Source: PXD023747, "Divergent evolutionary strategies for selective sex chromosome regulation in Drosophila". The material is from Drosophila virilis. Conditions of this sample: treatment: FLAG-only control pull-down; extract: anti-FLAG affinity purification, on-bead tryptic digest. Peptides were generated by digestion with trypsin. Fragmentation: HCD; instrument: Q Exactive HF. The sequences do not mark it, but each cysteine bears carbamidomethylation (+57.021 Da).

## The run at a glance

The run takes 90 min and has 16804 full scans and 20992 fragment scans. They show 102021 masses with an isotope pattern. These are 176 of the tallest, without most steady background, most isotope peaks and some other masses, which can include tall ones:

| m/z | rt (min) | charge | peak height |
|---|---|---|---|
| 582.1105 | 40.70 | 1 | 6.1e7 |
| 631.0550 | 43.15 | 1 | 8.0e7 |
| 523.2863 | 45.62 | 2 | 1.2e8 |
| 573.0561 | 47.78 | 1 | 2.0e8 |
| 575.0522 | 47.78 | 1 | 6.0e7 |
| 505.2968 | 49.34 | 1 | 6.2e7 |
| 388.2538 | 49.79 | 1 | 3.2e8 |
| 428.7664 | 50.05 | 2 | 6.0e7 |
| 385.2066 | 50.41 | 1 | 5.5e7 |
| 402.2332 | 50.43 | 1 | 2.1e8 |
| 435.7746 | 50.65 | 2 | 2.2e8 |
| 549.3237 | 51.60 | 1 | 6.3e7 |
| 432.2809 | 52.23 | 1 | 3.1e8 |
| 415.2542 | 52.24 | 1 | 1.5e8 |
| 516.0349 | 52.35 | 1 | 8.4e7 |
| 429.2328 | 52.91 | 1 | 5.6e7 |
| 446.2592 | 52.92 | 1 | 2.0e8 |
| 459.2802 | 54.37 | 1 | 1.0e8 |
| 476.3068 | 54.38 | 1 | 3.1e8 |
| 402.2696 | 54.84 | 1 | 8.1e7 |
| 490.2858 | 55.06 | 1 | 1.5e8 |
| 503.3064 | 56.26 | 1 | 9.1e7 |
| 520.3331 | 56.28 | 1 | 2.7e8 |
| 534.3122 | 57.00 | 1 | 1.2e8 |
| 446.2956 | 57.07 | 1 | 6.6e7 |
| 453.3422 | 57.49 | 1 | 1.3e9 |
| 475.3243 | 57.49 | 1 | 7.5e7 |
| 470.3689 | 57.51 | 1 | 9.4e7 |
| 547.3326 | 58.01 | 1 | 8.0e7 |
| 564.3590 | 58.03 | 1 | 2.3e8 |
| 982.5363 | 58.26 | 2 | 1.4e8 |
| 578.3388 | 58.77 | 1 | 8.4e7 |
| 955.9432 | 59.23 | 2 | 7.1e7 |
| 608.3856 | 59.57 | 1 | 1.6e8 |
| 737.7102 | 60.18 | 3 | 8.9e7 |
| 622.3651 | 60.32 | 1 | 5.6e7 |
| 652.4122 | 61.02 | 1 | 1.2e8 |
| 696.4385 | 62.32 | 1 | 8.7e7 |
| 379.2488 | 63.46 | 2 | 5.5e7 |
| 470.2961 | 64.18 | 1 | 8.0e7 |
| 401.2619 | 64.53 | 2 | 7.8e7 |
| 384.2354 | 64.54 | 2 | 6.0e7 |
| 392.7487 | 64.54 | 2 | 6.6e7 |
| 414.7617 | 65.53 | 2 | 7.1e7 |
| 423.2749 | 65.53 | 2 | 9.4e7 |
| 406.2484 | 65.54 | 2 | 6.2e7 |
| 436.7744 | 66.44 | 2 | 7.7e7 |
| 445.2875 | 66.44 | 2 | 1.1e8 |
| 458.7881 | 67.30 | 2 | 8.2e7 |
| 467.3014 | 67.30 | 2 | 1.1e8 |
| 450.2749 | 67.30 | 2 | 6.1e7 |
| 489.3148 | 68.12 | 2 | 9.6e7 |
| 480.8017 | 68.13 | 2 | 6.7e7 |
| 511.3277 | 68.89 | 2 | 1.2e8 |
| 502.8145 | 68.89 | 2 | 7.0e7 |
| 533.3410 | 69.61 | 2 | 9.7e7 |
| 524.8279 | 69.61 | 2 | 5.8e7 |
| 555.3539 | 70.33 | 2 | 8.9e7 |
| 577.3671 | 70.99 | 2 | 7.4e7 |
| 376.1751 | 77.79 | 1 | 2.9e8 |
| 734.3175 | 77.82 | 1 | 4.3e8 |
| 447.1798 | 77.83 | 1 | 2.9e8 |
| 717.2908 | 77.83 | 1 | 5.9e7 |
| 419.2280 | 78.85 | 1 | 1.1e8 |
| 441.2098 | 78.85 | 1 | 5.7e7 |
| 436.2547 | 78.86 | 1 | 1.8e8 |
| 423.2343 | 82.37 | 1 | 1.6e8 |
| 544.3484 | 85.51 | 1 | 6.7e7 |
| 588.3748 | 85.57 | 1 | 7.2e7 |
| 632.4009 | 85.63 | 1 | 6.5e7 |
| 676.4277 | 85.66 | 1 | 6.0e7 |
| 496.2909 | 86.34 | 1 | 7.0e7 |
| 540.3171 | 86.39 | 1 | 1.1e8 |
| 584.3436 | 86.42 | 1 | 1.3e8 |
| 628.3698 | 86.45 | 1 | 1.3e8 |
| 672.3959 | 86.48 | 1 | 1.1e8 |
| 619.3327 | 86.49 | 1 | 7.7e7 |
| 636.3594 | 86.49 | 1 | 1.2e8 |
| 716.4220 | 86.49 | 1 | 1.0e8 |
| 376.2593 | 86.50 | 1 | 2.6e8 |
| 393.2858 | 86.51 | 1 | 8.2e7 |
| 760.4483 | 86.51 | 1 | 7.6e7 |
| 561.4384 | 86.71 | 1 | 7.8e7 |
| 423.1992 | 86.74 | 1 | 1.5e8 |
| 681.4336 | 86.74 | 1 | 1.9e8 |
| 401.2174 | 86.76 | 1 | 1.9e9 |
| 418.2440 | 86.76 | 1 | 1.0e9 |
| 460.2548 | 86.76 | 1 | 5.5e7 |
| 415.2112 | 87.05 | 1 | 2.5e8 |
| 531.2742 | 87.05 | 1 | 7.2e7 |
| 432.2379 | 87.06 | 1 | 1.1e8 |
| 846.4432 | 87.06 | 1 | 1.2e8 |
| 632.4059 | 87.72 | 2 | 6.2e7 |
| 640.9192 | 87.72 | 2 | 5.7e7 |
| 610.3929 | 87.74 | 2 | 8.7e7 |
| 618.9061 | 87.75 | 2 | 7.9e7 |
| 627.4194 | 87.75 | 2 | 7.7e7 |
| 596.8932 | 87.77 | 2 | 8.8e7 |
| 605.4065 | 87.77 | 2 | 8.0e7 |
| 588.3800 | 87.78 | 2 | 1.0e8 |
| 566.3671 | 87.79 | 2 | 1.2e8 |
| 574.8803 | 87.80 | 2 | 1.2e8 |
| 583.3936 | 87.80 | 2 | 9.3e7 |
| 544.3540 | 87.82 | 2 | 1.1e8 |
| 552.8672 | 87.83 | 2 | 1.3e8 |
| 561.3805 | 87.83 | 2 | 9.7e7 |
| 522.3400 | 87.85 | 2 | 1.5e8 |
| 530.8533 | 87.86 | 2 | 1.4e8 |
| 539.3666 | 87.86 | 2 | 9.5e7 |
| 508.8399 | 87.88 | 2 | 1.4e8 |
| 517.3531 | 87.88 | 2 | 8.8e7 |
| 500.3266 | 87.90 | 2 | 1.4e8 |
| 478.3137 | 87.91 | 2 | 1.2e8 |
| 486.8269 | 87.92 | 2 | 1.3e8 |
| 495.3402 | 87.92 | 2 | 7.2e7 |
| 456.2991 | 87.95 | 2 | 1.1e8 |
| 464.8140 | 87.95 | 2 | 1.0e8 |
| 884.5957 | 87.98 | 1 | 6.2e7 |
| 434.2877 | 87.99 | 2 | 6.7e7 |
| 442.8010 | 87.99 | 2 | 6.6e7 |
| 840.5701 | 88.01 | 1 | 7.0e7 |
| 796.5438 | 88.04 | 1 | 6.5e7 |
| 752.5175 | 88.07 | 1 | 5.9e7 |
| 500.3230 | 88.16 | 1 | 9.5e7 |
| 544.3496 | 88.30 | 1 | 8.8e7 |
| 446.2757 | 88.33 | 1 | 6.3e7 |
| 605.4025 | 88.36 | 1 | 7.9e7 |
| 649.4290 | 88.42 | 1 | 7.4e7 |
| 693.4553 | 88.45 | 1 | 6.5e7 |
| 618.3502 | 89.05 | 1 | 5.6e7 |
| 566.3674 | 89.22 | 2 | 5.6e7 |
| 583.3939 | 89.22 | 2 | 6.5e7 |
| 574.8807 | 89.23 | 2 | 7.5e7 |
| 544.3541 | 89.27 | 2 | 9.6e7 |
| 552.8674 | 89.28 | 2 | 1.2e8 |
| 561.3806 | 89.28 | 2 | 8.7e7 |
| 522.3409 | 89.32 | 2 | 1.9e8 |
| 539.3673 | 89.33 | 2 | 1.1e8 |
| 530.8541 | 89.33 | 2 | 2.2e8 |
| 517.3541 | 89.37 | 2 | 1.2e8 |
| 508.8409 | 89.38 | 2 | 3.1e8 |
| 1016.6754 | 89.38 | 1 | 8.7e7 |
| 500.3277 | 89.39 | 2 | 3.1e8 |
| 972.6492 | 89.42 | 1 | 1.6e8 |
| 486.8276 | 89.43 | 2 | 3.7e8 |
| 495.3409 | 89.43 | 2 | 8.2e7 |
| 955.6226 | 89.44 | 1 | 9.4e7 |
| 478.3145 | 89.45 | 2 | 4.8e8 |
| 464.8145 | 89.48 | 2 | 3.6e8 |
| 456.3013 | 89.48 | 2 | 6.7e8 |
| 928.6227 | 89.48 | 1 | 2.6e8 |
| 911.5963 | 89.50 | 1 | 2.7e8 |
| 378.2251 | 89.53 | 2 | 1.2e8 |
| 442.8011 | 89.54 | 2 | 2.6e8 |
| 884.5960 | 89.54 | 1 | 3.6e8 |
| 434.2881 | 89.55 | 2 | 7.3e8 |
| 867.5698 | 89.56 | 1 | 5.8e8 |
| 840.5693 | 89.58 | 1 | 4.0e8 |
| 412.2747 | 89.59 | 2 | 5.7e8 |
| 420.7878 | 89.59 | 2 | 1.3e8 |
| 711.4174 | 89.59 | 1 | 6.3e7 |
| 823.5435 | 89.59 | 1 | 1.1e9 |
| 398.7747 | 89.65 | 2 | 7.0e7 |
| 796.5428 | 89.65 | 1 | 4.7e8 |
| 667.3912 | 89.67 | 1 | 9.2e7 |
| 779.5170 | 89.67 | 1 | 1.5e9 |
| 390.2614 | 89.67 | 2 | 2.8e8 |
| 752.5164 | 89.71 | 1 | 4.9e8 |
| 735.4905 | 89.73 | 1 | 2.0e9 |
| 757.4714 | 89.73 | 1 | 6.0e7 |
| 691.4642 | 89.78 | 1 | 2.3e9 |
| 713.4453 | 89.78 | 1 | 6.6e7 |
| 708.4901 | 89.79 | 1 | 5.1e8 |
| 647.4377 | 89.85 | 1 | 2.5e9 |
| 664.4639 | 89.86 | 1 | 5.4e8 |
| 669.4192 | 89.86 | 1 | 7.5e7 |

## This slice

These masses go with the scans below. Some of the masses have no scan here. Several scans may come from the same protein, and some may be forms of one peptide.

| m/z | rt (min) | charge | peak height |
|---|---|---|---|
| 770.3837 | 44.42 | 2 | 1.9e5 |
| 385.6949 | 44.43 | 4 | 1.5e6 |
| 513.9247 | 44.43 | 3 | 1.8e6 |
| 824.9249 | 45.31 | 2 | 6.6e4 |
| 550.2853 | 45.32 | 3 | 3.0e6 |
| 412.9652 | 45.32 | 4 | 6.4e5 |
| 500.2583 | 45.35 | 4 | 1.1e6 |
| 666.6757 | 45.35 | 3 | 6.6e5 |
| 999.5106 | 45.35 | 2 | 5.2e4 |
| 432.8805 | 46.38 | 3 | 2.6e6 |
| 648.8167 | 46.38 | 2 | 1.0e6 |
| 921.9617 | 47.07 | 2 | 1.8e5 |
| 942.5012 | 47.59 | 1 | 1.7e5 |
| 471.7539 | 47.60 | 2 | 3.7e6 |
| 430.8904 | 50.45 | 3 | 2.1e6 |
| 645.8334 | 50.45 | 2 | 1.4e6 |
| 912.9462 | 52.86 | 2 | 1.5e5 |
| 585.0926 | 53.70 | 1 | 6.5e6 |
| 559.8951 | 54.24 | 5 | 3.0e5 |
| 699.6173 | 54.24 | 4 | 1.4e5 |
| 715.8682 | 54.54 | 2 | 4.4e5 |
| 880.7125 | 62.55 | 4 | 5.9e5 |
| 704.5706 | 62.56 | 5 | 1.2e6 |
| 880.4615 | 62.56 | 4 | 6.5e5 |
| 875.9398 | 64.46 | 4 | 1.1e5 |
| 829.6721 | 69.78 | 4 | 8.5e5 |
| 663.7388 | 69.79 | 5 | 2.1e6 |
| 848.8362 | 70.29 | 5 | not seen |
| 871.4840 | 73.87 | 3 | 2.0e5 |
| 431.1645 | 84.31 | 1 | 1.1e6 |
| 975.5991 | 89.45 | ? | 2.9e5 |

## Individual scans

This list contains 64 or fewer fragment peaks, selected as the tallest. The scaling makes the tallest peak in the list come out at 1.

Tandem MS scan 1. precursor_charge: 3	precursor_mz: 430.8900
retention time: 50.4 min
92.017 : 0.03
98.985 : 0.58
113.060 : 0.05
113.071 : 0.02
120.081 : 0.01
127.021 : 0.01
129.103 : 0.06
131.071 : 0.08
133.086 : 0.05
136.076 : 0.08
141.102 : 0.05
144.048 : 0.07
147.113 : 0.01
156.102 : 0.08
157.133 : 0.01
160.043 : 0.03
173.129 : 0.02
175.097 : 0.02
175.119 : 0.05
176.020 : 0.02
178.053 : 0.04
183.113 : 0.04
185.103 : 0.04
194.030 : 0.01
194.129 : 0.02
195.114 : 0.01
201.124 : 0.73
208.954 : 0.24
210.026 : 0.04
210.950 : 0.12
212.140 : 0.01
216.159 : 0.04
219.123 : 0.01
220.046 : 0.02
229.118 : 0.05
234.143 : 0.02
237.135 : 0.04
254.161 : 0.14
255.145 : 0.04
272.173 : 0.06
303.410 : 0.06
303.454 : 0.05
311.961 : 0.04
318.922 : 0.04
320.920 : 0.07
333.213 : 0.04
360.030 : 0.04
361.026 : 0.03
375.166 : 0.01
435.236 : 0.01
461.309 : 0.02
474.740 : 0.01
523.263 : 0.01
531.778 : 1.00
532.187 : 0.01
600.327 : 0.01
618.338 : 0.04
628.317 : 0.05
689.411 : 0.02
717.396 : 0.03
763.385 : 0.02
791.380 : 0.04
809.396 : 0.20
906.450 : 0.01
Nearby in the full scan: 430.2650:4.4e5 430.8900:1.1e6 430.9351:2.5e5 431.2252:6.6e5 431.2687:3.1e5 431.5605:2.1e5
Peak labels:
| m/z | ion |
|---|---|
| 175.119 | y(1) +R |
| 272.173 | y(2) +P |
| 435.236 | y(3) +Y |
| 809.396 | y(6) +PNY |
| 531.778 | y(8)(2+) +PR |
| 229.118 | b(2) +DI |
| 254.161 | y(2)-H2O |
| 255.145 | y(2)-NH3 |
| 474.740 | y(7)-NH3(2+) |
| 523.263 | y(8)-NH3(2+) |
| 201.124 | a(2) |
| 375.166 | internal PNY |
| 628.317 | internal PRPNY |
| 791.380 | internal PRPNYY |
| 136.076 | imm. Y |
Proposed peptides:
1. DIPRPNYYPR, fairly confident, 95%
From: SANT domain-containing protein (Dvir\GJ16605, A0A0Q9W733)

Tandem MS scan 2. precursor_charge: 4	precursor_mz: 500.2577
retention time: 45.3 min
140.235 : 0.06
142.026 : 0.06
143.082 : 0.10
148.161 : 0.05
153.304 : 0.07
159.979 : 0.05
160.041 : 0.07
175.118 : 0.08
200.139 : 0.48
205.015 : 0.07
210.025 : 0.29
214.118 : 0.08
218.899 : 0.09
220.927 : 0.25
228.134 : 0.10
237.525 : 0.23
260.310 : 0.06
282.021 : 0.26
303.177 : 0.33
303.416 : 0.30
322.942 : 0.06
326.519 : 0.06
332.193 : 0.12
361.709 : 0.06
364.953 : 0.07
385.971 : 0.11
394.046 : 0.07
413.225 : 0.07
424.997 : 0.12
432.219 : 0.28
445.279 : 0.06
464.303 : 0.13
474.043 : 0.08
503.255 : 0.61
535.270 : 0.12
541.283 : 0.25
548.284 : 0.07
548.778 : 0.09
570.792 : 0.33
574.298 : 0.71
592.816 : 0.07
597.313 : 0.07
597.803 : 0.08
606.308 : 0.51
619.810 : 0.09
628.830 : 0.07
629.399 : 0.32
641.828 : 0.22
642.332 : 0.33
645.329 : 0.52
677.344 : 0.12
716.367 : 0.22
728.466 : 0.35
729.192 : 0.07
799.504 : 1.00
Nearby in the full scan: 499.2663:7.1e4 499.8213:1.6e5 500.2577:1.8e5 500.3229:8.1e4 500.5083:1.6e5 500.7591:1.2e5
Peak labels:
| m/z | ion |
|---|---|
| 175.118 | y(1) +R |
| 303.177 | y(2) +Q |
| 432.219 | y(3) +E |
| 503.255 | y(4) +A |
| 574.298 | y(5) +A |
| 645.329 | y(6) +A |
| 716.367 | y(7) +A |
| 413.225 | b(3) +RQQ |
| 541.283 | b(4) +Q |
| 535.270 | b(9)(2+) |
| 570.792 | b(10)(2+) +A |
| 606.308 | b(11)(2+) +A |
| 641.828 | b(12)(2+) +A |
| 677.344 | b(13)(2+) +A |
| 361.709 | b(6)-H2O(2+) |
| 597.803 | b(11)-NH3(2+) |
| 143.082 | internal AA |
| 214.118 | internal AAA |
| 642.332 | b(12)(2+) isotope |
Proposed peptides:
1. RQQQKAEEAAAAAAAAEQR, confident, 99%
From: SANT domain-containing protein (Dvir\GJ16605, A0A0Q9W733)
Another precursor seems to contribute: AKAVALLNAK [z=2] - b(2) 200.139, y(3) 332.193, y(4) 445.279, y(6) 629.399, y(7) 728.466, y(8) 799.504

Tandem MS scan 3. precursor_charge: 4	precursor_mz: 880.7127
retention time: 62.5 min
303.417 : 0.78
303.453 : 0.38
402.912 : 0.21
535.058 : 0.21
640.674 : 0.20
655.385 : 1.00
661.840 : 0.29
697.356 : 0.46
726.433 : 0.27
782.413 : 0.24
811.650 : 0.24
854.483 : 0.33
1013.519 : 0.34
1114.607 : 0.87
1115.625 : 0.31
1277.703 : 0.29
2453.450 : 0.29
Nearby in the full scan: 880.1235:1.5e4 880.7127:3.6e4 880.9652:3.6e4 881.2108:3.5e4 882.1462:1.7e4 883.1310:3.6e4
Peak labels:
| m/z | ion |
|---|---|
| 655.385 | y(7) |
| 726.433 | y(8) +A |
| 854.483 | y(9) +Q |
| 1277.703 | y(12) +YFL |
| 1013.519 | y(20)(2+) |
| 661.840 | b(11)(2+) |
| 697.356 | b(12)(2+) +A |
| 782.413 | b(14)(2+) +VA |
Proposed peptides:
1. KYAHELIMQHAAVAVGADPTHYFLQAPGAVVGR via the M+2 peak, fairly confident, 90%
From: SANT domain-containing protein (Dvir\GJ16605, A0A0Q9W733)

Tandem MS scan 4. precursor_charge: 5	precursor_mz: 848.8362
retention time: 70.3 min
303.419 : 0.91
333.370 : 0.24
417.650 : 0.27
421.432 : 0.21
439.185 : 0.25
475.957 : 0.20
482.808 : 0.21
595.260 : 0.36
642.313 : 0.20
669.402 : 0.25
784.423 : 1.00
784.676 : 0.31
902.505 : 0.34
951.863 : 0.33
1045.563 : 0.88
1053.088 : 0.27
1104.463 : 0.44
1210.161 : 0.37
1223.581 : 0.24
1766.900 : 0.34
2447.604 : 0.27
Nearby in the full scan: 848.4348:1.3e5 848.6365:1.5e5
Peak labels:
| m/z | ion |
|---|---|
| 669.402 | y(6) |
| 784.423 | y(7) +D |
| 1053.088 | y(19)(2+) |
| 595.260 | b(6) |
| 1104.463 | b(11) |
Proposed peptides:
1. QAHGSNPPEDAPGQFSAQSLIDAIIKHEISRTGDIGNLPR via the M+3 peak, tentative, 60%
2. anything else, tentative, 40%
From: SANT domain-containing protein (Dvir\GJ16605, A0A0Q9W733), if the peptide is right

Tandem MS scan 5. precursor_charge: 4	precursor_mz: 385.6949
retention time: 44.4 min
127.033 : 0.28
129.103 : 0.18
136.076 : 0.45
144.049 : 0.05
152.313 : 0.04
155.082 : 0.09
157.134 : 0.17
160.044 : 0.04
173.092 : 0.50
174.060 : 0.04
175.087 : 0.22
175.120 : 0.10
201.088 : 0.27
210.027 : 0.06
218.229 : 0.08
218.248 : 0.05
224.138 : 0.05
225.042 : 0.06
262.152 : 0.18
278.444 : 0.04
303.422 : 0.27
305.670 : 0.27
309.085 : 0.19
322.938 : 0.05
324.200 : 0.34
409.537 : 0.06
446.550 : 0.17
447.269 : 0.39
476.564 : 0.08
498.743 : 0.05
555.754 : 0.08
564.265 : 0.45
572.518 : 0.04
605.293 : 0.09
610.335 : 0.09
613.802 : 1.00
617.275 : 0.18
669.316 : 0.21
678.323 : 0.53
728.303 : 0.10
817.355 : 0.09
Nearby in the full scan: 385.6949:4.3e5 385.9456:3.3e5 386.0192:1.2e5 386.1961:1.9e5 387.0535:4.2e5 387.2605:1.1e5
Peak labels:
| m/z | ion |
|---|---|
| 175.120 | y(1) +R |
| 262.152 | y(2) +S |
| 447.269 | y(4) +GK |
| 224.138 | y(4)(2+) |
| 610.335 | y(5) +Y |
| 305.670 | y(5)(2+) |
| 498.743 | y(8)(2+) +RDD |
| 564.265 | y(9)(2+) +M |
| 613.802 | y(10)(2+) +V |
| 409.537 | y(10)(3+) |
| 678.323 | y(11)(2+) +E |
| 555.754 | y(9)-NH3(2+) |
| 605.293 | y(10)-NH3(2+) |
| 669.316 | y(11)-H2O(2+) |
| 157.134 | a(2) |
| 173.092 | internal AE-CO |
| 201.088 | internal AE |
| 136.076 | imm. Y |
Proposed peptides:
1. IAEVMRDDYGKSR, confident, 99%
From: SANT domain-containing protein (Dvir\GJ16605, A0A0Q9W733)

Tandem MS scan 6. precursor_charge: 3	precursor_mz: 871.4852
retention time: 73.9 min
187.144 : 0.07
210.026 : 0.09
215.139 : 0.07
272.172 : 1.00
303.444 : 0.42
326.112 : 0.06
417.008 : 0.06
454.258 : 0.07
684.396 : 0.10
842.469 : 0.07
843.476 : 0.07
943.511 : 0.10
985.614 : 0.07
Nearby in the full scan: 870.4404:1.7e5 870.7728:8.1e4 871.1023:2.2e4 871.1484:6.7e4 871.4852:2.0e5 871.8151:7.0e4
Peak labels:
| m/z | ion |
|---|---|
| 272.172 | y(2) +PR |
| 684.396 | y(6) |
| 842.469 | y(8) +SA |
| 943.511 | y(9) +T |
| 215.139 | b(2) +TI |
| 454.258 | b(5)-H2O |
| 187.144 | a(2) |
| 843.476 | y(8) isotope |
Proposed peptides:
1. TIASVLQSQIIANDTLTSAALLDPR via the M+1 peak, tentative, 60%
2. anything else, tentative, 40%
From: Dref (Dvir\Dref, B4M9F2), if the peptide is right

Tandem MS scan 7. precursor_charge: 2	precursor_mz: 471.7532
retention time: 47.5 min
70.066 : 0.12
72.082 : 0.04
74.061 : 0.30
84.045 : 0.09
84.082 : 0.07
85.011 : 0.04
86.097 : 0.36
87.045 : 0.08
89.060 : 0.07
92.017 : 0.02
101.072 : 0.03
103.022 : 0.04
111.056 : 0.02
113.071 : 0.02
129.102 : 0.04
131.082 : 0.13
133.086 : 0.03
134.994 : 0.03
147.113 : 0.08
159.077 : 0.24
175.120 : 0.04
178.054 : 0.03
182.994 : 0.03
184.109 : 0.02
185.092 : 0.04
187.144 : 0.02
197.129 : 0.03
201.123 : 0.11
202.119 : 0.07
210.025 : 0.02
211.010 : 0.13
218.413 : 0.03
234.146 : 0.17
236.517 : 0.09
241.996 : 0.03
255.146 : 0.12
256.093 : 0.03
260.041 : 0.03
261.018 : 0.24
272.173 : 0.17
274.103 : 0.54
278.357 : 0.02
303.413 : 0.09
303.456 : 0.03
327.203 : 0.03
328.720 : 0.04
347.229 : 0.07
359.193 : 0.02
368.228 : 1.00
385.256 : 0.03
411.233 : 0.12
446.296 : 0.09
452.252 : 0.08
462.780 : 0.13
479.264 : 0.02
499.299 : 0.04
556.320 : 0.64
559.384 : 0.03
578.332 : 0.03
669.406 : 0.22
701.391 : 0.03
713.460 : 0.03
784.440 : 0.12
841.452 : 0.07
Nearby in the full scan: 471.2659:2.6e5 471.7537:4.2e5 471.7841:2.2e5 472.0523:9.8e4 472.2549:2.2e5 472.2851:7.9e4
Peak labels:
| m/z | ion |
|---|---|
| 175.120 | y(1) +R |
| 272.173 | y(2) +P |
| 385.256 | y(3) +L |
| 499.299 | y(4) +N |
| 556.320 | y(5) +G |
| 669.406 | y(6) +I |
| 841.452 | y(8) +GD |
| 159.077 | b(2) +TG |
| 274.103 | b(3) +D |
| 255.146 | y(2)-NH3 |
| 368.228 | y(3)-NH3 |
| 256.093 | b(3)-H2O |
| 74.061 | a(1) |
| 131.082 | a(2) |
| 70.066 | imm. P |
| 86.097 | imm. L/I |
Proposed peptides:
1. TGDIGNLPR, confident, 99%
From: SANT domain-containing protein (Dvir\GJ16605, A0A0Q9W733)

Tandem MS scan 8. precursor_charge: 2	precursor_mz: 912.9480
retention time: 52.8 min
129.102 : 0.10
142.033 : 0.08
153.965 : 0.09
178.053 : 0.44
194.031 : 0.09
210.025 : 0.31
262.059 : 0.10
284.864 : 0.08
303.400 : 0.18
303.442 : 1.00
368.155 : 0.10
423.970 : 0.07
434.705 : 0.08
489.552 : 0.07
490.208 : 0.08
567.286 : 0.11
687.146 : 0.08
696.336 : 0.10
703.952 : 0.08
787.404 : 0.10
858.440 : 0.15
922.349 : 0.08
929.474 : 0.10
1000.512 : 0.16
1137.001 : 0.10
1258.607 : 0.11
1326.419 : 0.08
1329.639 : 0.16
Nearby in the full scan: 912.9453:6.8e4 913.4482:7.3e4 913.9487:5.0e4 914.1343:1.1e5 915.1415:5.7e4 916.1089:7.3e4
Peak labels:
| m/z | ion |
|---|---|
| 787.404 | y(8) |
| 858.440 | y(9) +A |
| 929.474 | y(10) +A |
| 1000.512 | y(11) +A |
| 1258.607 | y(13) +EE |
| 1329.639 | y(14) +A |
| 368.155 | b(3) +[-17.0265]-QQQ |
| 567.286 | b(5) +KA |
| 696.336 | b(6) +E |
Proposed peptides:
1. [-17.0265]-QQQKAEEAAAAAAAAEQR, fairly confident, 90%
From: SANT domain-containing protein (Dvir\GJ16605, A0A0Q9W733)

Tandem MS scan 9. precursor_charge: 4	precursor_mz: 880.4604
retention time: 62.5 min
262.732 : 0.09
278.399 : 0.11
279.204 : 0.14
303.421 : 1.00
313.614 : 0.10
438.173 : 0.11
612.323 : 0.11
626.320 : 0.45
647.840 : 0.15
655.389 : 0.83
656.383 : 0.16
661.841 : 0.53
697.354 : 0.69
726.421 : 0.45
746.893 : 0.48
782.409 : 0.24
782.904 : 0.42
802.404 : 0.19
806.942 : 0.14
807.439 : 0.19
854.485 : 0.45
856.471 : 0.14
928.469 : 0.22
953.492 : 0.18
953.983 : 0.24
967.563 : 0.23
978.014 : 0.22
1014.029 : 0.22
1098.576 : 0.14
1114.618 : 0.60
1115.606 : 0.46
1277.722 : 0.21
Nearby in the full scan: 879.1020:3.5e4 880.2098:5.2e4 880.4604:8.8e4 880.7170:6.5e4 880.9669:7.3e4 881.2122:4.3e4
Peak labels:
| m/z | ion |
|---|---|
| 655.389 | y(7) |
| 726.421 | y(8) +A |
| 854.485 | y(9) +Q |
| 967.563 | y(10) +L |
| 1114.618 | y(11) +F |
| 1277.722 | y(12) +Y |
| 806.942 | y(15)(2+) +PTH |
| 928.469 | y(18)(2+) +GAD |
| 978.014 | y(19)(2+) +V |
| 1098.576 | y(22)(2+) +AVA |
| 626.320 | b(10)(2+) |
| 661.841 | b(11)(2+) +A |
| 697.354 | b(12)(2+) +A |
| 746.893 | b(13)(2+) +V |
| 782.409 | b(14)(2+) +A |
| 953.492 | b(18)(2+) |
| 782.904 | b(14)(2+) isotope |
| 807.439 | y(15)(2+) isotope |
Proposed peptides:
1. KYAHELIMQHAAVAVGADPTHYFLQAPGAVVGR via the M+1 peak, fairly confident, 90%
From: SANT domain-containing protein (Dvir\GJ16605, A0A0Q9W733)

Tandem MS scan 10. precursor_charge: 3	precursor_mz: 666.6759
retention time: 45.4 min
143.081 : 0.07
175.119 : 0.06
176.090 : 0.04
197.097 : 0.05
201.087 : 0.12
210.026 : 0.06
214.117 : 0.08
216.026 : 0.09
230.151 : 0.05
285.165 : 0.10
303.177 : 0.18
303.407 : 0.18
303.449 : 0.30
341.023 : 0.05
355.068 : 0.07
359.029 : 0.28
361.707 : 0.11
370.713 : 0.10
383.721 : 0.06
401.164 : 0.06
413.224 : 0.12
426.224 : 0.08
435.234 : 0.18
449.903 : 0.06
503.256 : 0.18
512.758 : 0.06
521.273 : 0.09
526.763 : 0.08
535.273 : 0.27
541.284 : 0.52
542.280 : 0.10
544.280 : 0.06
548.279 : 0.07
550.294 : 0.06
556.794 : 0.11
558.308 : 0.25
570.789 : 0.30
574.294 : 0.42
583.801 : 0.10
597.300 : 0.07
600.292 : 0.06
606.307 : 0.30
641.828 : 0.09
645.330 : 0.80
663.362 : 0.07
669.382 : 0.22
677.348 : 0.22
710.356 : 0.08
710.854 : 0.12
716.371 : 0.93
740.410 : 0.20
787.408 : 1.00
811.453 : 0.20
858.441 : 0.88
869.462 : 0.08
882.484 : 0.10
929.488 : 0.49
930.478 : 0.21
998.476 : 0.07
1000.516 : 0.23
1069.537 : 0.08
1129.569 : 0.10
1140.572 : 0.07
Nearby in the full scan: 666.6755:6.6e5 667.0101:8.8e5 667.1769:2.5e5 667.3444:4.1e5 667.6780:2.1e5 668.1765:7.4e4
Same neutral mass as scan 2, at another charge and at about the same time. The peaks in common include scan 2's b(12)(2+), b(13)(2+), y(1), y(2), y(4), y(5), y(6) and y(7).
Peak labels:
| m/z | ion |
|---|---|
| 175.119 | y(1) +R |
| 303.177 | y(2) +Q |
| 503.256 | y(4) +AE |
| 574.294 | y(5) +A |
| 645.330 | y(6) +A |
| 716.371 | y(7) +A |
| 787.408 | y(8) +A |
| 858.441 | y(9) +A |
| 929.488 | y(10) +A |
| 1000.516 | y(11) +A |
| 1129.569 | y(12) +E |
| 285.165 | b(2) +RQ |
| 413.224 | b(3) +Q |
| 541.284 | b(4) +Q |
| 669.382 | b(5) +K |
| 740.410 | b(6) +A |
| 370.713 | b(6)(2+) |
| 869.462 | b(7) +E |
| 435.234 | b(7)(2+) |
| 1069.537 | b(9) +EA |
| 535.273 | b(9)(2+) |
| 1140.572 | b(10) +A |
| 570.789 | b(10)(2+) |
| 606.307 | b(11)(2+) +A |
| 641.828 | b(12)(2+) +A |
| 677.348 | b(13)(2+) +A |
| 361.707 | b(6)-H2O(2+) |
| 426.224 | b(7)-H2O(2+) |
| 526.763 | b(9)-NH3(2+) |
| 597.300 | b(11)-H2O(2+) |
| 143.081 | internal AA |
| 201.087 | internal AE |
| 214.117 | internal AAA |
| 401.164 | internal AEEA |
Proposed peptides:
1. RQQQKAEEAAAAAAAAEQR, confident, 99%
From: SANT domain-containing protein (Dvir\GJ16605, A0A0Q9W733)

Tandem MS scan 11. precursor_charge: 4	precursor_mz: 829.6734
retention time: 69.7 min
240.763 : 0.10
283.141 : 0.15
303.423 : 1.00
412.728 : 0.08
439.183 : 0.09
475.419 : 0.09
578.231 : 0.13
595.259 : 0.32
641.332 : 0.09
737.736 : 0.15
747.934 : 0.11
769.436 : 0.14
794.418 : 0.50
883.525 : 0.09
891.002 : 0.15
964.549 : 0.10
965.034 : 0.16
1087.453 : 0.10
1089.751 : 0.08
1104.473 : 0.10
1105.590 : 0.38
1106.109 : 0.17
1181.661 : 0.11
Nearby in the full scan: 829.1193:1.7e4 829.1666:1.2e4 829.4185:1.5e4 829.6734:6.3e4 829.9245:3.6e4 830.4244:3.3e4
Peak labels:
| m/z | ion |
|---|---|
| 641.332 | y(5) |
| 769.436 | y(6) +K |
| 1181.661 | y(10) |
| 747.934 | y(13)(2+) +SLI |
| 891.002 | y(16)(2+) +SAQ |
| 964.549 | y(17)(2+) +F |
| 1105.590 | y(20)(2+) +PGQ |
| 595.259 | b(6) |
| 1104.473 | b(11) |
| 578.231 | b(6)-NH3 |
| 1087.453 | b(11)-NH3 |
| 283.141 | internal PGQ |
| 439.183 | internal PPED |
Proposed peptides:
1. QAHGSNPPEDAPGQFSAQSLIDAIIKHEISR via the M+2 peak, fairly confident, 90%
From: SANT domain-containing protein (Dvir\GJ16605, A0A0Q9W733)

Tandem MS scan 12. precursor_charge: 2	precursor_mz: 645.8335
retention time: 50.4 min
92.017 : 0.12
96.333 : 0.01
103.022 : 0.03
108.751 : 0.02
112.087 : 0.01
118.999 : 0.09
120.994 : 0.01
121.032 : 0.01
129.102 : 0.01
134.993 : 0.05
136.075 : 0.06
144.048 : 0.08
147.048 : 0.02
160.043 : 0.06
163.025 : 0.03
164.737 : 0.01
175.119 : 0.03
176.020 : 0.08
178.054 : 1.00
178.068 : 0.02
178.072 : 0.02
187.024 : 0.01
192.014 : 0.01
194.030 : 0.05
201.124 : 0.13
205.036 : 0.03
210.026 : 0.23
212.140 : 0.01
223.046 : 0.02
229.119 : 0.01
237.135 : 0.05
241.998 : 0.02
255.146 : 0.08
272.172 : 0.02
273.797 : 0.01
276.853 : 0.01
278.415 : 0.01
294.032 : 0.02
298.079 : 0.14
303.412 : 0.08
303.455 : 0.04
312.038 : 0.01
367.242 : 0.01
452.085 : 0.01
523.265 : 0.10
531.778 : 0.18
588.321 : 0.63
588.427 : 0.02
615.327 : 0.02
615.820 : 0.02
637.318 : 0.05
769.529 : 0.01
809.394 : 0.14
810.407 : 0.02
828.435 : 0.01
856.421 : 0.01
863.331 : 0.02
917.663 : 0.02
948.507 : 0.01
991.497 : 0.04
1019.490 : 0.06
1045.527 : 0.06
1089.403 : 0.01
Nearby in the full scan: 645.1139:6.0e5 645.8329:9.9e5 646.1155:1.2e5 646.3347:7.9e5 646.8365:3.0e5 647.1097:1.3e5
The same neutral mass as scan 1, in a different charge state and at about the same time. The peaks in common include that scan's b(2), y(1), y(2), y(6) and y(8)(2+).
Peak labels:
| m/z | ion |
|---|---|
| 175.119 | y(1) +R |
| 272.172 | y(2) +P |
| 809.394 | y(6) |
| 531.778 | y(8)(2+) +PR |
| 588.321 | y(9)(2+) +I |
| 229.119 | b(2) +DI |
| 1019.490 | b(8) |
| 255.146 | y(2)-NH3 |
| 1045.527 | y(8)-NH3 |
| 523.265 | y(8)-NH3(2+) |
| 201.124 | a(2) |
| 991.497 | a(8) |
| 637.318 | precursor-NH3(2+) |
| 367.242 | internal IPR |
| 112.087 | imm. R-NH3 |
| 136.075 | imm. Y |
Proposed peptides:
1. DIPRPNYYPR, confident, 99%
From: SANT domain-containing protein (Dvir\GJ16605, A0A0Q9W733)

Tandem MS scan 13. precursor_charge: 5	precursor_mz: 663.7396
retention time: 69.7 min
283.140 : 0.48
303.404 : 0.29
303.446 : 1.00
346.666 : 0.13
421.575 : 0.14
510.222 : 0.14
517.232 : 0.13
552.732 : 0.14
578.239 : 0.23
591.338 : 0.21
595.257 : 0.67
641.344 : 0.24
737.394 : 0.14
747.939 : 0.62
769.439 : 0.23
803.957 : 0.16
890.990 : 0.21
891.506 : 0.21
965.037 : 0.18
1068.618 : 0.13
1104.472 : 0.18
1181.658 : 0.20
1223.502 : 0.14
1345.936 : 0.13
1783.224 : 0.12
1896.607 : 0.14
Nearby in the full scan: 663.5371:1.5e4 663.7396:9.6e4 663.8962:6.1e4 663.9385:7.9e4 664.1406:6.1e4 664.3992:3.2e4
Peak labels:
| m/z | ion |
|---|---|
| 641.344 | y(5) |
| 769.439 | y(6) +K |
| 1181.658 | y(10) |
| 591.338 | y(10)(2+) |
| 747.939 | y(13)(2+) +SLI |
| 890.990 | y(16)(2+) +SAQ |
| 737.394 | y(20)(3+) |
| 595.257 | b(6) |
| 346.666 | b(7)(2+) +P |
| 1104.472 | b(11) |
| 552.732 | b(11)(2+) |
| 578.239 | b(6)-NH3 |
| 283.140 | internal PGQ |
| 510.222 | internal PPEDA |
Proposed peptides:
1. QAHGSNPPEDAPGQFSAQSLIDAIIKHEISR via the M+1 peak, fairly confident, 85%
2. anything else, doubtful, 15%
From: SANT domain-containing protein (Dvir\GJ16605, A0A0Q9W733)

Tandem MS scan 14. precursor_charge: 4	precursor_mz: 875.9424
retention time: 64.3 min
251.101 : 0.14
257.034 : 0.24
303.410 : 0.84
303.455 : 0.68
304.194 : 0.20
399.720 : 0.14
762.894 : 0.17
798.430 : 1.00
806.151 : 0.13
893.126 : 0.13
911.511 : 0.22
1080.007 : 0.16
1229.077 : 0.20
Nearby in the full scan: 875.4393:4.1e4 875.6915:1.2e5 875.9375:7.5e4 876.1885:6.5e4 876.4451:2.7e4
Peak labels:
| m/z | ion |
|---|---|
| 798.430 | y(6) |
| 399.720 | y(6)(2+) |
| 911.511 | y(7) +L |
| 762.894 | b(13)(2+) |
| 1080.007 | b(18)(2+) |
| 1229.077 | b(21)-H2O(2+) |
| 251.101 | a(2) |
Proposed peptides:
1. DYGPNPHLRPTYLPYMQDTQSILPPDRWK via the M+2 peak, tentative, 60%
2. anything else, tentative, 40%
From: SANT domain-containing protein (Dvir\GJ16605, A0A0Q9W733), if the peptide is right

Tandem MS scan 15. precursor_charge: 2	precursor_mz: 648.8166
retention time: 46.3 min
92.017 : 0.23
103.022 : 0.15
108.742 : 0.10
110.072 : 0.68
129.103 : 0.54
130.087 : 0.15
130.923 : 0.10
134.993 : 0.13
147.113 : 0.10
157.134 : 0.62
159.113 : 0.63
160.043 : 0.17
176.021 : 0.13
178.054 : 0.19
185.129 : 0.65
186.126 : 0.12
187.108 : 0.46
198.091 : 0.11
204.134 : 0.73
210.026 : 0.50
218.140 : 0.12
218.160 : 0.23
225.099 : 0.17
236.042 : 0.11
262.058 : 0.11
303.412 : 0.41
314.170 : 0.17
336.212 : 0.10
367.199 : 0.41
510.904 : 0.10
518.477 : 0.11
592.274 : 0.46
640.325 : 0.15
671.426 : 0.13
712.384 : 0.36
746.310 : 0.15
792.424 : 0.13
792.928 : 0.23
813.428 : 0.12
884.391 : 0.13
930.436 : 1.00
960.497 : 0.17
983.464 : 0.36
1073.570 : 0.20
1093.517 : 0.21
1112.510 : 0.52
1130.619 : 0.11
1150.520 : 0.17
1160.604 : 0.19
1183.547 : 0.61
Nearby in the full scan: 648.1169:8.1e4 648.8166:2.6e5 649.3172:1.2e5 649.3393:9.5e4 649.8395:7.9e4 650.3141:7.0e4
Peak labels:
| m/z | ion |
|---|---|
| 147.113 | y(1) +K |
| 204.134 | y(2) +G |
| 367.199 | y(3) +Y |
| 884.391 | y(7) |
| 983.464 | y(8) +V |
| 1112.510 | y(9) +E |
| 1183.547 | y(10) +A |
| 592.274 | y(10)(2+) |
| 185.129 | b(2) +IA |
| 314.170 | b(3) +E |
| 930.436 | b(8) |
| 1150.520 | b(10) +YG |
| 129.103 | y(1)-H2O |
| 130.087 | y(1)-NH3 |
| 186.126 | y(2)-H2O |
| 187.108 | y(2)-NH3 |
| 157.134 | a(2) |
Proposed peptides:
1. IAEVMRDDYGK, confident, 99%
From: SANT domain-containing protein (Dvir\GJ16605, A0A0Q9W733)

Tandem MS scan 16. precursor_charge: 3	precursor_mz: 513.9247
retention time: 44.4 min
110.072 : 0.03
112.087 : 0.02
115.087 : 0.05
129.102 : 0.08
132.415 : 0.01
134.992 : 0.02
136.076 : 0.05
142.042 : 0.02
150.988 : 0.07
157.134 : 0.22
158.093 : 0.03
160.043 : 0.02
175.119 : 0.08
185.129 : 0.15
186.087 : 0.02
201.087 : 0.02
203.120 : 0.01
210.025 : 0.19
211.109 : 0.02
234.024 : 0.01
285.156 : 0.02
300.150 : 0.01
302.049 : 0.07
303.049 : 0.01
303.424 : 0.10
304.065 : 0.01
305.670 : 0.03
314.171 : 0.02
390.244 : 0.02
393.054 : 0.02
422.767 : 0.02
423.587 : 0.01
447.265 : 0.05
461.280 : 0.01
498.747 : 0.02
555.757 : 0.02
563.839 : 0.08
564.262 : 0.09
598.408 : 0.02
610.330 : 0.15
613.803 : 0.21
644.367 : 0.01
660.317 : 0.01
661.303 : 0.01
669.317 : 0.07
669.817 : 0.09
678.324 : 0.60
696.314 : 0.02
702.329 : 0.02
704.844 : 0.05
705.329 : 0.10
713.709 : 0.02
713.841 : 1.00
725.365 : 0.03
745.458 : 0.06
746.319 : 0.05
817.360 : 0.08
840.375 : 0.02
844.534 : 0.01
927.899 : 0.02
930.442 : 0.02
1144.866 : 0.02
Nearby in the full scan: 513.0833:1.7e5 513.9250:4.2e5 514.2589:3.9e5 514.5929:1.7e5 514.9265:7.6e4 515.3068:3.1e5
The same neutral mass as scan 5, in a different charge state and at about the same time. The peaks in common include that scan's y(1), y(4), y(5), y(5)(2+), y(8)(2+), y(9)(2+), y(10)(2+) and y(11)(2+).
Peak labels:
| m/z | ion |
|---|---|
| 175.119 | y(1) +R |
| 390.244 | y(3) +KS |
| 447.265 | y(4) +G |
| 610.330 | y(5) +Y |
| 305.670 | y(5)(2+) |
| 725.365 | y(6) +D |
| 840.375 | y(7) +D |
| 498.747 | y(8)(2+) +R |
| 564.262 | y(9)(2+) +M |
| 613.803 | y(10)(2+) +V |
| 678.324 | y(11)(2+) +E |
| 713.841 | y(12)(2+) +A |
| 185.129 | b(2) +IA |
| 314.171 | b(3) +E |
| 930.442 | b(8) |
| 158.093 | y(1)-NH3 |
| 555.757 | y(9)-NH3(2+) |
| 669.317 | y(11)-H2O(2+) |
| 669.817 | y(11)-NH3(2+) |
| 704.844 | y(12)-H2O(2+) |
| 705.329 | y(12)-NH3(2+) |
| 157.134 | a(2) |
| 201.087 | internal AE |
| 112.087 | imm. R-NH3 |
| 136.076 | imm. Y |
Proposed peptides:
1. IAEVMRDDYGKSR, confident, 99%
From: SANT domain-containing protein (Dvir\GJ16605, A0A0Q9W733)

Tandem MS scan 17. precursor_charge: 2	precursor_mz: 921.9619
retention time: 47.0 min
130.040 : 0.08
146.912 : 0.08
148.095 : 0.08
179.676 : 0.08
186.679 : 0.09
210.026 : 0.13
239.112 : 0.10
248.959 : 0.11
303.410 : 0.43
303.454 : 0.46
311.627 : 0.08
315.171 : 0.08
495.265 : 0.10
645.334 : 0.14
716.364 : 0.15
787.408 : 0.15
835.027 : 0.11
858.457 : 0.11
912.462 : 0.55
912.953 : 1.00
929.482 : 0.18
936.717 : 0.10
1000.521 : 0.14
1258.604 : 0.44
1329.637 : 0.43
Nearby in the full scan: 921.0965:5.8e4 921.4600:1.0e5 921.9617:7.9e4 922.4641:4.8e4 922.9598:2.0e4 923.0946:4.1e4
Peak labels:
| m/z | ion |
|---|---|
| 645.334 | y(6) |
| 716.364 | y(7) +A |
| 787.408 | y(8) +A |
| 929.482 | y(10) +AA |
| 1000.521 | y(11) +A |
| 1258.604 | y(13) +EE |
| 1329.637 | y(14) +A |
| 239.112 | b(2)-H2O |
| 495.265 | b(4)-H2O |
| 912.462 | precursor-H2O(2+) |
| 912.953 | precursor-NH3(2+) |
Proposed peptides:
1. QQQKAEEAAAAAAAAEQR via the M+1 peak, fairly confident, 90%
From: SANT domain-containing protein (Dvir\GJ16605, A0A0Q9W733)

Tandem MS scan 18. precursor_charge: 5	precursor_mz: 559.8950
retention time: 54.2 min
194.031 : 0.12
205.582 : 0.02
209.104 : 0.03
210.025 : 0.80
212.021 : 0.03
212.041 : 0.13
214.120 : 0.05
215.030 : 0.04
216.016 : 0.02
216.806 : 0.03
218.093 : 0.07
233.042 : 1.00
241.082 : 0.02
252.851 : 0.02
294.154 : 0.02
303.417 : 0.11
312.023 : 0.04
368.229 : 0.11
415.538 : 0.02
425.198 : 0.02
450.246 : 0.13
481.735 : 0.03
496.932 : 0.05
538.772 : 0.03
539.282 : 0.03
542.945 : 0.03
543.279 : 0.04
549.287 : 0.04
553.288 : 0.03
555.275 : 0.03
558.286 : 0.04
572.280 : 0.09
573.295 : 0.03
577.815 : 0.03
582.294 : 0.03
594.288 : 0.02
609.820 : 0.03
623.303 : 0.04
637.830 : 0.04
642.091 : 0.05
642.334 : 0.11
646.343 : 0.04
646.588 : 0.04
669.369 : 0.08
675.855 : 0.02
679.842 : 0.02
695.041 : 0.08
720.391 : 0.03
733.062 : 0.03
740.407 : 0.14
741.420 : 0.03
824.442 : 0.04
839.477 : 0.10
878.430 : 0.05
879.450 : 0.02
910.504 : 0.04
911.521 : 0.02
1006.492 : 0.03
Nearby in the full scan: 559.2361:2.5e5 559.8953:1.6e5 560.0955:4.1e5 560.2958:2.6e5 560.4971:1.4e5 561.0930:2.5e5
Peak labels:
| m/z | ion |
|---|---|
| 669.369 | y(6) |
| 740.407 | y(7) +A |
| 839.477 | y(8) +V |
| 910.504 | y(9) +A |
| 720.391 | y(14)(2+) |
| 824.442 | y(16)(2+) +AH |
| 695.041 | y(20)(3+) |
| 214.120 | b(2) +NV |
Proposed peptides:
1. NVEEQLHAQVAHLAHAHAVAAQSHVK, fairly confident, 90%
From: SANT domain-containing protein (Dvir\GJ16605, A0A0Q9W733)

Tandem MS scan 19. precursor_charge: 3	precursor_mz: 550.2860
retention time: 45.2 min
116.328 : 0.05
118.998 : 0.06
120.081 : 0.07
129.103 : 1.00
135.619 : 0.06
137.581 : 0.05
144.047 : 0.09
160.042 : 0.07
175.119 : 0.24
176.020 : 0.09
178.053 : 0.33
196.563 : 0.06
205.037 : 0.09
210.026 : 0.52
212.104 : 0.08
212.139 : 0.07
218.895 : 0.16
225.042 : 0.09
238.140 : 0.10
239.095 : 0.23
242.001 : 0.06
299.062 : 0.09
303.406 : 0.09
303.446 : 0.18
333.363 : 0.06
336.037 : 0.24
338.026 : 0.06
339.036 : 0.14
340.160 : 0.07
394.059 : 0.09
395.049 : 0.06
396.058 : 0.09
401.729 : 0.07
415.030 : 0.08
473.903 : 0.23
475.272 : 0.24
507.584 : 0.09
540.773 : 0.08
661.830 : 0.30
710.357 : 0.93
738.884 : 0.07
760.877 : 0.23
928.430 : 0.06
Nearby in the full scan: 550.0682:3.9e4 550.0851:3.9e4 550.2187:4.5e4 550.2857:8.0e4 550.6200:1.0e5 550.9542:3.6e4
Peak labels:
| m/z | ion |
|---|---|
| 175.119 | y(1) +R |
| 475.272 | y(4) +SGR |
| 238.140 | y(4)(2+) |
| 401.729 | y(7)(2+) +VID |
| 540.773 | y(9)(2+) +YD |
| 661.830 | y(11)(2+) +NQ |
| 710.357 | y(12)(2+) +P |
| 473.903 | y(12)(3+) |
| 760.877 | y(13)(2+) +T |
| 507.584 | y(13)(3+) |
| 212.139 | b(2)-H2O |
| 340.160 | internal PNQ |
Proposed peptides:
1. KTPNQYDVIDSGRR, confident, 99%
From: SANT domain-containing protein (Dvir\GJ16605, A0A0Q9W733)

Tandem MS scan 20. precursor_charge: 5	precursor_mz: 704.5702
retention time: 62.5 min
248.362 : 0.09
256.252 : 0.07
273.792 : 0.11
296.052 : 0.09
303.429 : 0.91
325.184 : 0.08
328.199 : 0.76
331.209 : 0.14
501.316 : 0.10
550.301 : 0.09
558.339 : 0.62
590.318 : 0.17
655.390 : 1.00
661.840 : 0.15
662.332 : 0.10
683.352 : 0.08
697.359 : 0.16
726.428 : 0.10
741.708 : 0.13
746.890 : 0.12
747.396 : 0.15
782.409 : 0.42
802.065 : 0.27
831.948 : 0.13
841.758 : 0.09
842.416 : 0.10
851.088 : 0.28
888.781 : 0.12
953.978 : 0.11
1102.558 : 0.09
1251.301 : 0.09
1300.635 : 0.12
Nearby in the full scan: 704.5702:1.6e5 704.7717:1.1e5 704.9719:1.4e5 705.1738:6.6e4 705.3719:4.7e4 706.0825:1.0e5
Peak labels:
| m/z | ion |
|---|---|
| 331.209 | y(3) +VGR |
| 501.316 | y(5) +AV |
| 558.339 | y(6) +G |
| 655.390 | y(7) +P |
| 328.199 | y(7)(2+) |
| 726.428 | y(8) +A |
| 661.840 | b(11)(2+) |
| 697.359 | b(12)(2+) +A |
| 746.890 | b(13)(2+) +V |
| 782.409 | b(14)(2+) +A |
| 831.948 | b(15)(2+) +V |
| 802.065 | b(22)(3+) |
| 851.088 | b(23)(3+) +F |
| 888.781 | b(24)(3+) +L |
| 747.396 | b(13)(2+) isotope |
Proposed peptides:
1. KYAHELIMQHAAVAVGADPTHYFLQAPGAVVGR via the M+1 peak, fairly confident, 90%
From: SANT domain-containing protein (Dvir\GJ16605, A0A0Q9W733)

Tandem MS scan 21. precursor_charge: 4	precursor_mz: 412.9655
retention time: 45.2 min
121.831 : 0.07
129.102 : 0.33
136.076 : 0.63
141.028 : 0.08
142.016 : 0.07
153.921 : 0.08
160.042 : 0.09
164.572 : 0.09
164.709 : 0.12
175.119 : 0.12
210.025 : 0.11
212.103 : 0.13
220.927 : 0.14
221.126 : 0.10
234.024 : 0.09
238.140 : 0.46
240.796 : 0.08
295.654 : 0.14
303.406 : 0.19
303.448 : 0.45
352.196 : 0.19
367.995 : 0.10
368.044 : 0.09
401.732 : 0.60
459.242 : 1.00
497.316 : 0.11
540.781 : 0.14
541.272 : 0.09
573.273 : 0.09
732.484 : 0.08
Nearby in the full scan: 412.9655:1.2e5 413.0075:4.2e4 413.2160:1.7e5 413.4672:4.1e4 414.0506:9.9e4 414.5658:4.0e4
The same neutral mass as scan 19, at another charge and at about the same time. The peaks in common include that scan's y(1), y(4)(2+), y(7)(2+) and y(9)(2+).
Peak labels:
| m/z | ion |
|---|---|
| 175.119 | y(1) +R |
| 238.140 | y(4)(2+) +SGR |
| 295.654 | y(5)(2+) +D |
| 352.196 | y(6)(2+) +I |
| 401.732 | y(7)(2+) +V |
| 459.242 | y(8)(2+) +D |
| 540.781 | y(9)(2+) +Y |
| 221.126 | b(4)(2+) |
| 573.273 | y(5)-NH3 |
| 212.103 | internal PN |
| 136.076 | imm. Y |
Proposed peptides:
1. KTPNQYDVIDSGRR, confident, 99%
From: SANT domain-containing protein (Dvir\GJ16605, A0A0Q9W733)

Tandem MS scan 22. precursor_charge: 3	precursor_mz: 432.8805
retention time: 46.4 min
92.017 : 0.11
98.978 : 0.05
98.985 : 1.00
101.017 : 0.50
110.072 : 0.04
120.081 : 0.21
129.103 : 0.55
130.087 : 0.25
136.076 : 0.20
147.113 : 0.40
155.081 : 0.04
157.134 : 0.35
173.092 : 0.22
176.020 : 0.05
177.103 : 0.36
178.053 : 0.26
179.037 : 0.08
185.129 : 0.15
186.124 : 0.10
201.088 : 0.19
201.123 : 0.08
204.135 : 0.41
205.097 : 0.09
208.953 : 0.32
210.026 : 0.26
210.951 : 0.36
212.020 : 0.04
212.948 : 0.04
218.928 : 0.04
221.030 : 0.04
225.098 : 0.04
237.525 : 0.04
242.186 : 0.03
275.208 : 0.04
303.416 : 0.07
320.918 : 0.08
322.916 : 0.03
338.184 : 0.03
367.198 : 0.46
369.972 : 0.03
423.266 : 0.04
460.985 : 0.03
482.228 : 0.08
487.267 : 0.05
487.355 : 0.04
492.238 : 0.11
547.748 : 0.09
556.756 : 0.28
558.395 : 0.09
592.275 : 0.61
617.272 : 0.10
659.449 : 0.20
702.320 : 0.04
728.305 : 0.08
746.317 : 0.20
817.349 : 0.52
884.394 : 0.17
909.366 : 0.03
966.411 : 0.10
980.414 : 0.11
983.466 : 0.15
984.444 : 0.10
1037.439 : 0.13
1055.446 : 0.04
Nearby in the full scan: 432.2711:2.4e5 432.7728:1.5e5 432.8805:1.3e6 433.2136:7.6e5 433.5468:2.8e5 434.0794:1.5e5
Same neutral mass as scan 15, at another charge and at about the same time. The peaks in common include scan 15's b(2), y(1), y(2), y(3), y(7), y(8) and y(10)(2+).
Peak labels:
| m/z | ion |
|---|---|
| 147.113 | y(1) +K |
| 204.135 | y(2) +G |
| 367.198 | y(3) +Y |
| 482.228 | y(4) +D |
| 884.394 | y(7) +MRD |
| 983.466 | y(8) +V |
| 492.238 | y(8)(2+) |
| 556.756 | y(9)(2+) +E |
| 592.275 | y(10)(2+) +A |
| 185.129 | b(2) +IA |
| 129.103 | y(1)-H2O |
| 130.087 | y(1)-NH3 |
| 186.124 | y(2)-H2O |
| 547.748 | y(9)-H2O(2+) |
| 157.134 | a(2) |
| 136.076 | imm. Y |
Proposed peptides:
1. IAEVMRDDYGK, confident, 99%
From: SANT domain-containing protein (Dvir\GJ16605, A0A0Q9W733)

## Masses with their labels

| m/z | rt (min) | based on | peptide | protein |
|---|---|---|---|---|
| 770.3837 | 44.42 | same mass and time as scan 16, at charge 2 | IAEVMRDDYGKSR | SANT domain-containing protein (A0A0Q9W733) |
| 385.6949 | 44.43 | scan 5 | IAEVMRDDYGKSR | SANT domain-containing protein (A0A0Q9W733) |
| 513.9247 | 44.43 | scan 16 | IAEVMRDDYGKSR | SANT domain-containing protein (A0A0Q9W733) |
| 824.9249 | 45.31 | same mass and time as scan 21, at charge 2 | KTPNQYDVIDSGRR | SANT domain-containing protein (A0A0Q9W733) |
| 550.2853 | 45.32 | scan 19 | KTPNQYDVIDSGRR | SANT domain-containing protein (A0A0Q9W733) |
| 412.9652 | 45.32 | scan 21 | KTPNQYDVIDSGRR | SANT domain-containing protein (A0A0Q9W733) |
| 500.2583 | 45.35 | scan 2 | RQQQKAEEAAAAAAAAEQR | SANT domain-containing protein (A0A0Q9W733) |
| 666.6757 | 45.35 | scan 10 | RQQQKAEEAAAAAAAAEQR | SANT domain-containing protein (A0A0Q9W733) |
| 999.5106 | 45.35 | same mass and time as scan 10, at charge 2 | RQQQKAEEAAAAAAAAEQR | SANT domain-containing protein (A0A0Q9W733) |
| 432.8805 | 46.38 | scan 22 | IAEVMRDDYGK | SANT domain-containing protein (A0A0Q9W733) |
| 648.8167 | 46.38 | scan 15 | IAEVMRDDYGK | SANT domain-containing protein (A0A0Q9W733) |
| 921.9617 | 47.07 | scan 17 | QQQKAEEAAAAAAAAEQR via the M+1 peak | SANT domain-containing protein (A0A0Q9W733) |
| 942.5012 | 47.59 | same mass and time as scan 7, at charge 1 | TGDIGNLPR | SANT domain-containing protein (A0A0Q9W733) |
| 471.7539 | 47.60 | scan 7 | TGDIGNLPR | SANT domain-containing protein (A0A0Q9W733) |
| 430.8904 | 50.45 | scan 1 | DIPRPNYYPR | SANT domain-containing protein (A0A0Q9W733) |
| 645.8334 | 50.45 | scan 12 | DIPRPNYYPR | SANT domain-containing protein (A0A0Q9W733) |
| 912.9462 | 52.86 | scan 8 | [-17.0265]-QQQKAEEAAAAAAAAEQR | SANT domain-containing protein (A0A0Q9W733) |
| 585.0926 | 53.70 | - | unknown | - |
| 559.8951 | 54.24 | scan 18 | NVEEQLHAQVAHLAHAHAVAAQSHVK | SANT domain-containing protein (A0A0Q9W733) |
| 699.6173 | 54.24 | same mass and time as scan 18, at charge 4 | NVEEQLHAQVAHLAHAHAVAAQSHVK | SANT domain-containing protein (A0A0Q9W733) |
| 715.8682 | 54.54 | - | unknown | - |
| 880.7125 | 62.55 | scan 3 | KYAHELIMQHAAVAVGADPTHYFLQAPGAVVGR via the M+2 peak | SANT domain-containing protein (A0A0Q9W733) |
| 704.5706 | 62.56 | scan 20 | KYAHELIMQHAAVAVGADPTHYFLQAPGAVVGR via the M+1 peak | SANT domain-containing protein (A0A0Q9W733) |
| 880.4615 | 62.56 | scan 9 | KYAHELIMQHAAVAVGADPTHYFLQAPGAVVGR via the M+1 peak | SANT domain-containing protein (A0A0Q9W733) |
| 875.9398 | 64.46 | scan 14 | DYGPNPHLRPTYLPYMQDTQSILPPDRWK via the M+2 peak (uncertain) | SANT domain-containing protein (A0A0Q9W733), if the peptide is right |
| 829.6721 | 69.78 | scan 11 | QAHGSNPPEDAPGQFSAQSLIDAIIKHEISR via the M+2 peak | SANT domain-containing protein (A0A0Q9W733) |
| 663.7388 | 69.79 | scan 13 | QAHGSNPPEDAPGQFSAQSLIDAIIKHEISR via the M+1 peak | SANT domain-containing protein (A0A0Q9W733) |
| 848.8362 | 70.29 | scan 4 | QAHGSNPPEDAPGQFSAQSLIDAIIKHEISRTGDIGNLPR via the M+3 peak (uncertain) | SANT domain-containing protein (A0A0Q9W733), if the peptide is right |
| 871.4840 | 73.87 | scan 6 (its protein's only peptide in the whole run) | TIASVLQSQIIANDTLTSAALLDPR via the M+1 peak (uncertain) | Dvir\Dref, if the peptide is right (rests on one peptide) |
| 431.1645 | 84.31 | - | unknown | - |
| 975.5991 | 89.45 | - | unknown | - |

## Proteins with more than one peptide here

- Scans 1, 2, 3, 5, 7, 8, 9, 10, 11, 12, 13, 15, 16, 17, 18, 19, 20, 21 and 22: 10 peptides of SANT domain-containing protein (Dvir\GJ16605, A0A0Q9W733). These scans cover residues 2361-2410, 2566-2584, 2620-2652, 2673-2711 and 2727-2740 of its 2899 residues. Scans 4 and 14 may belong here too.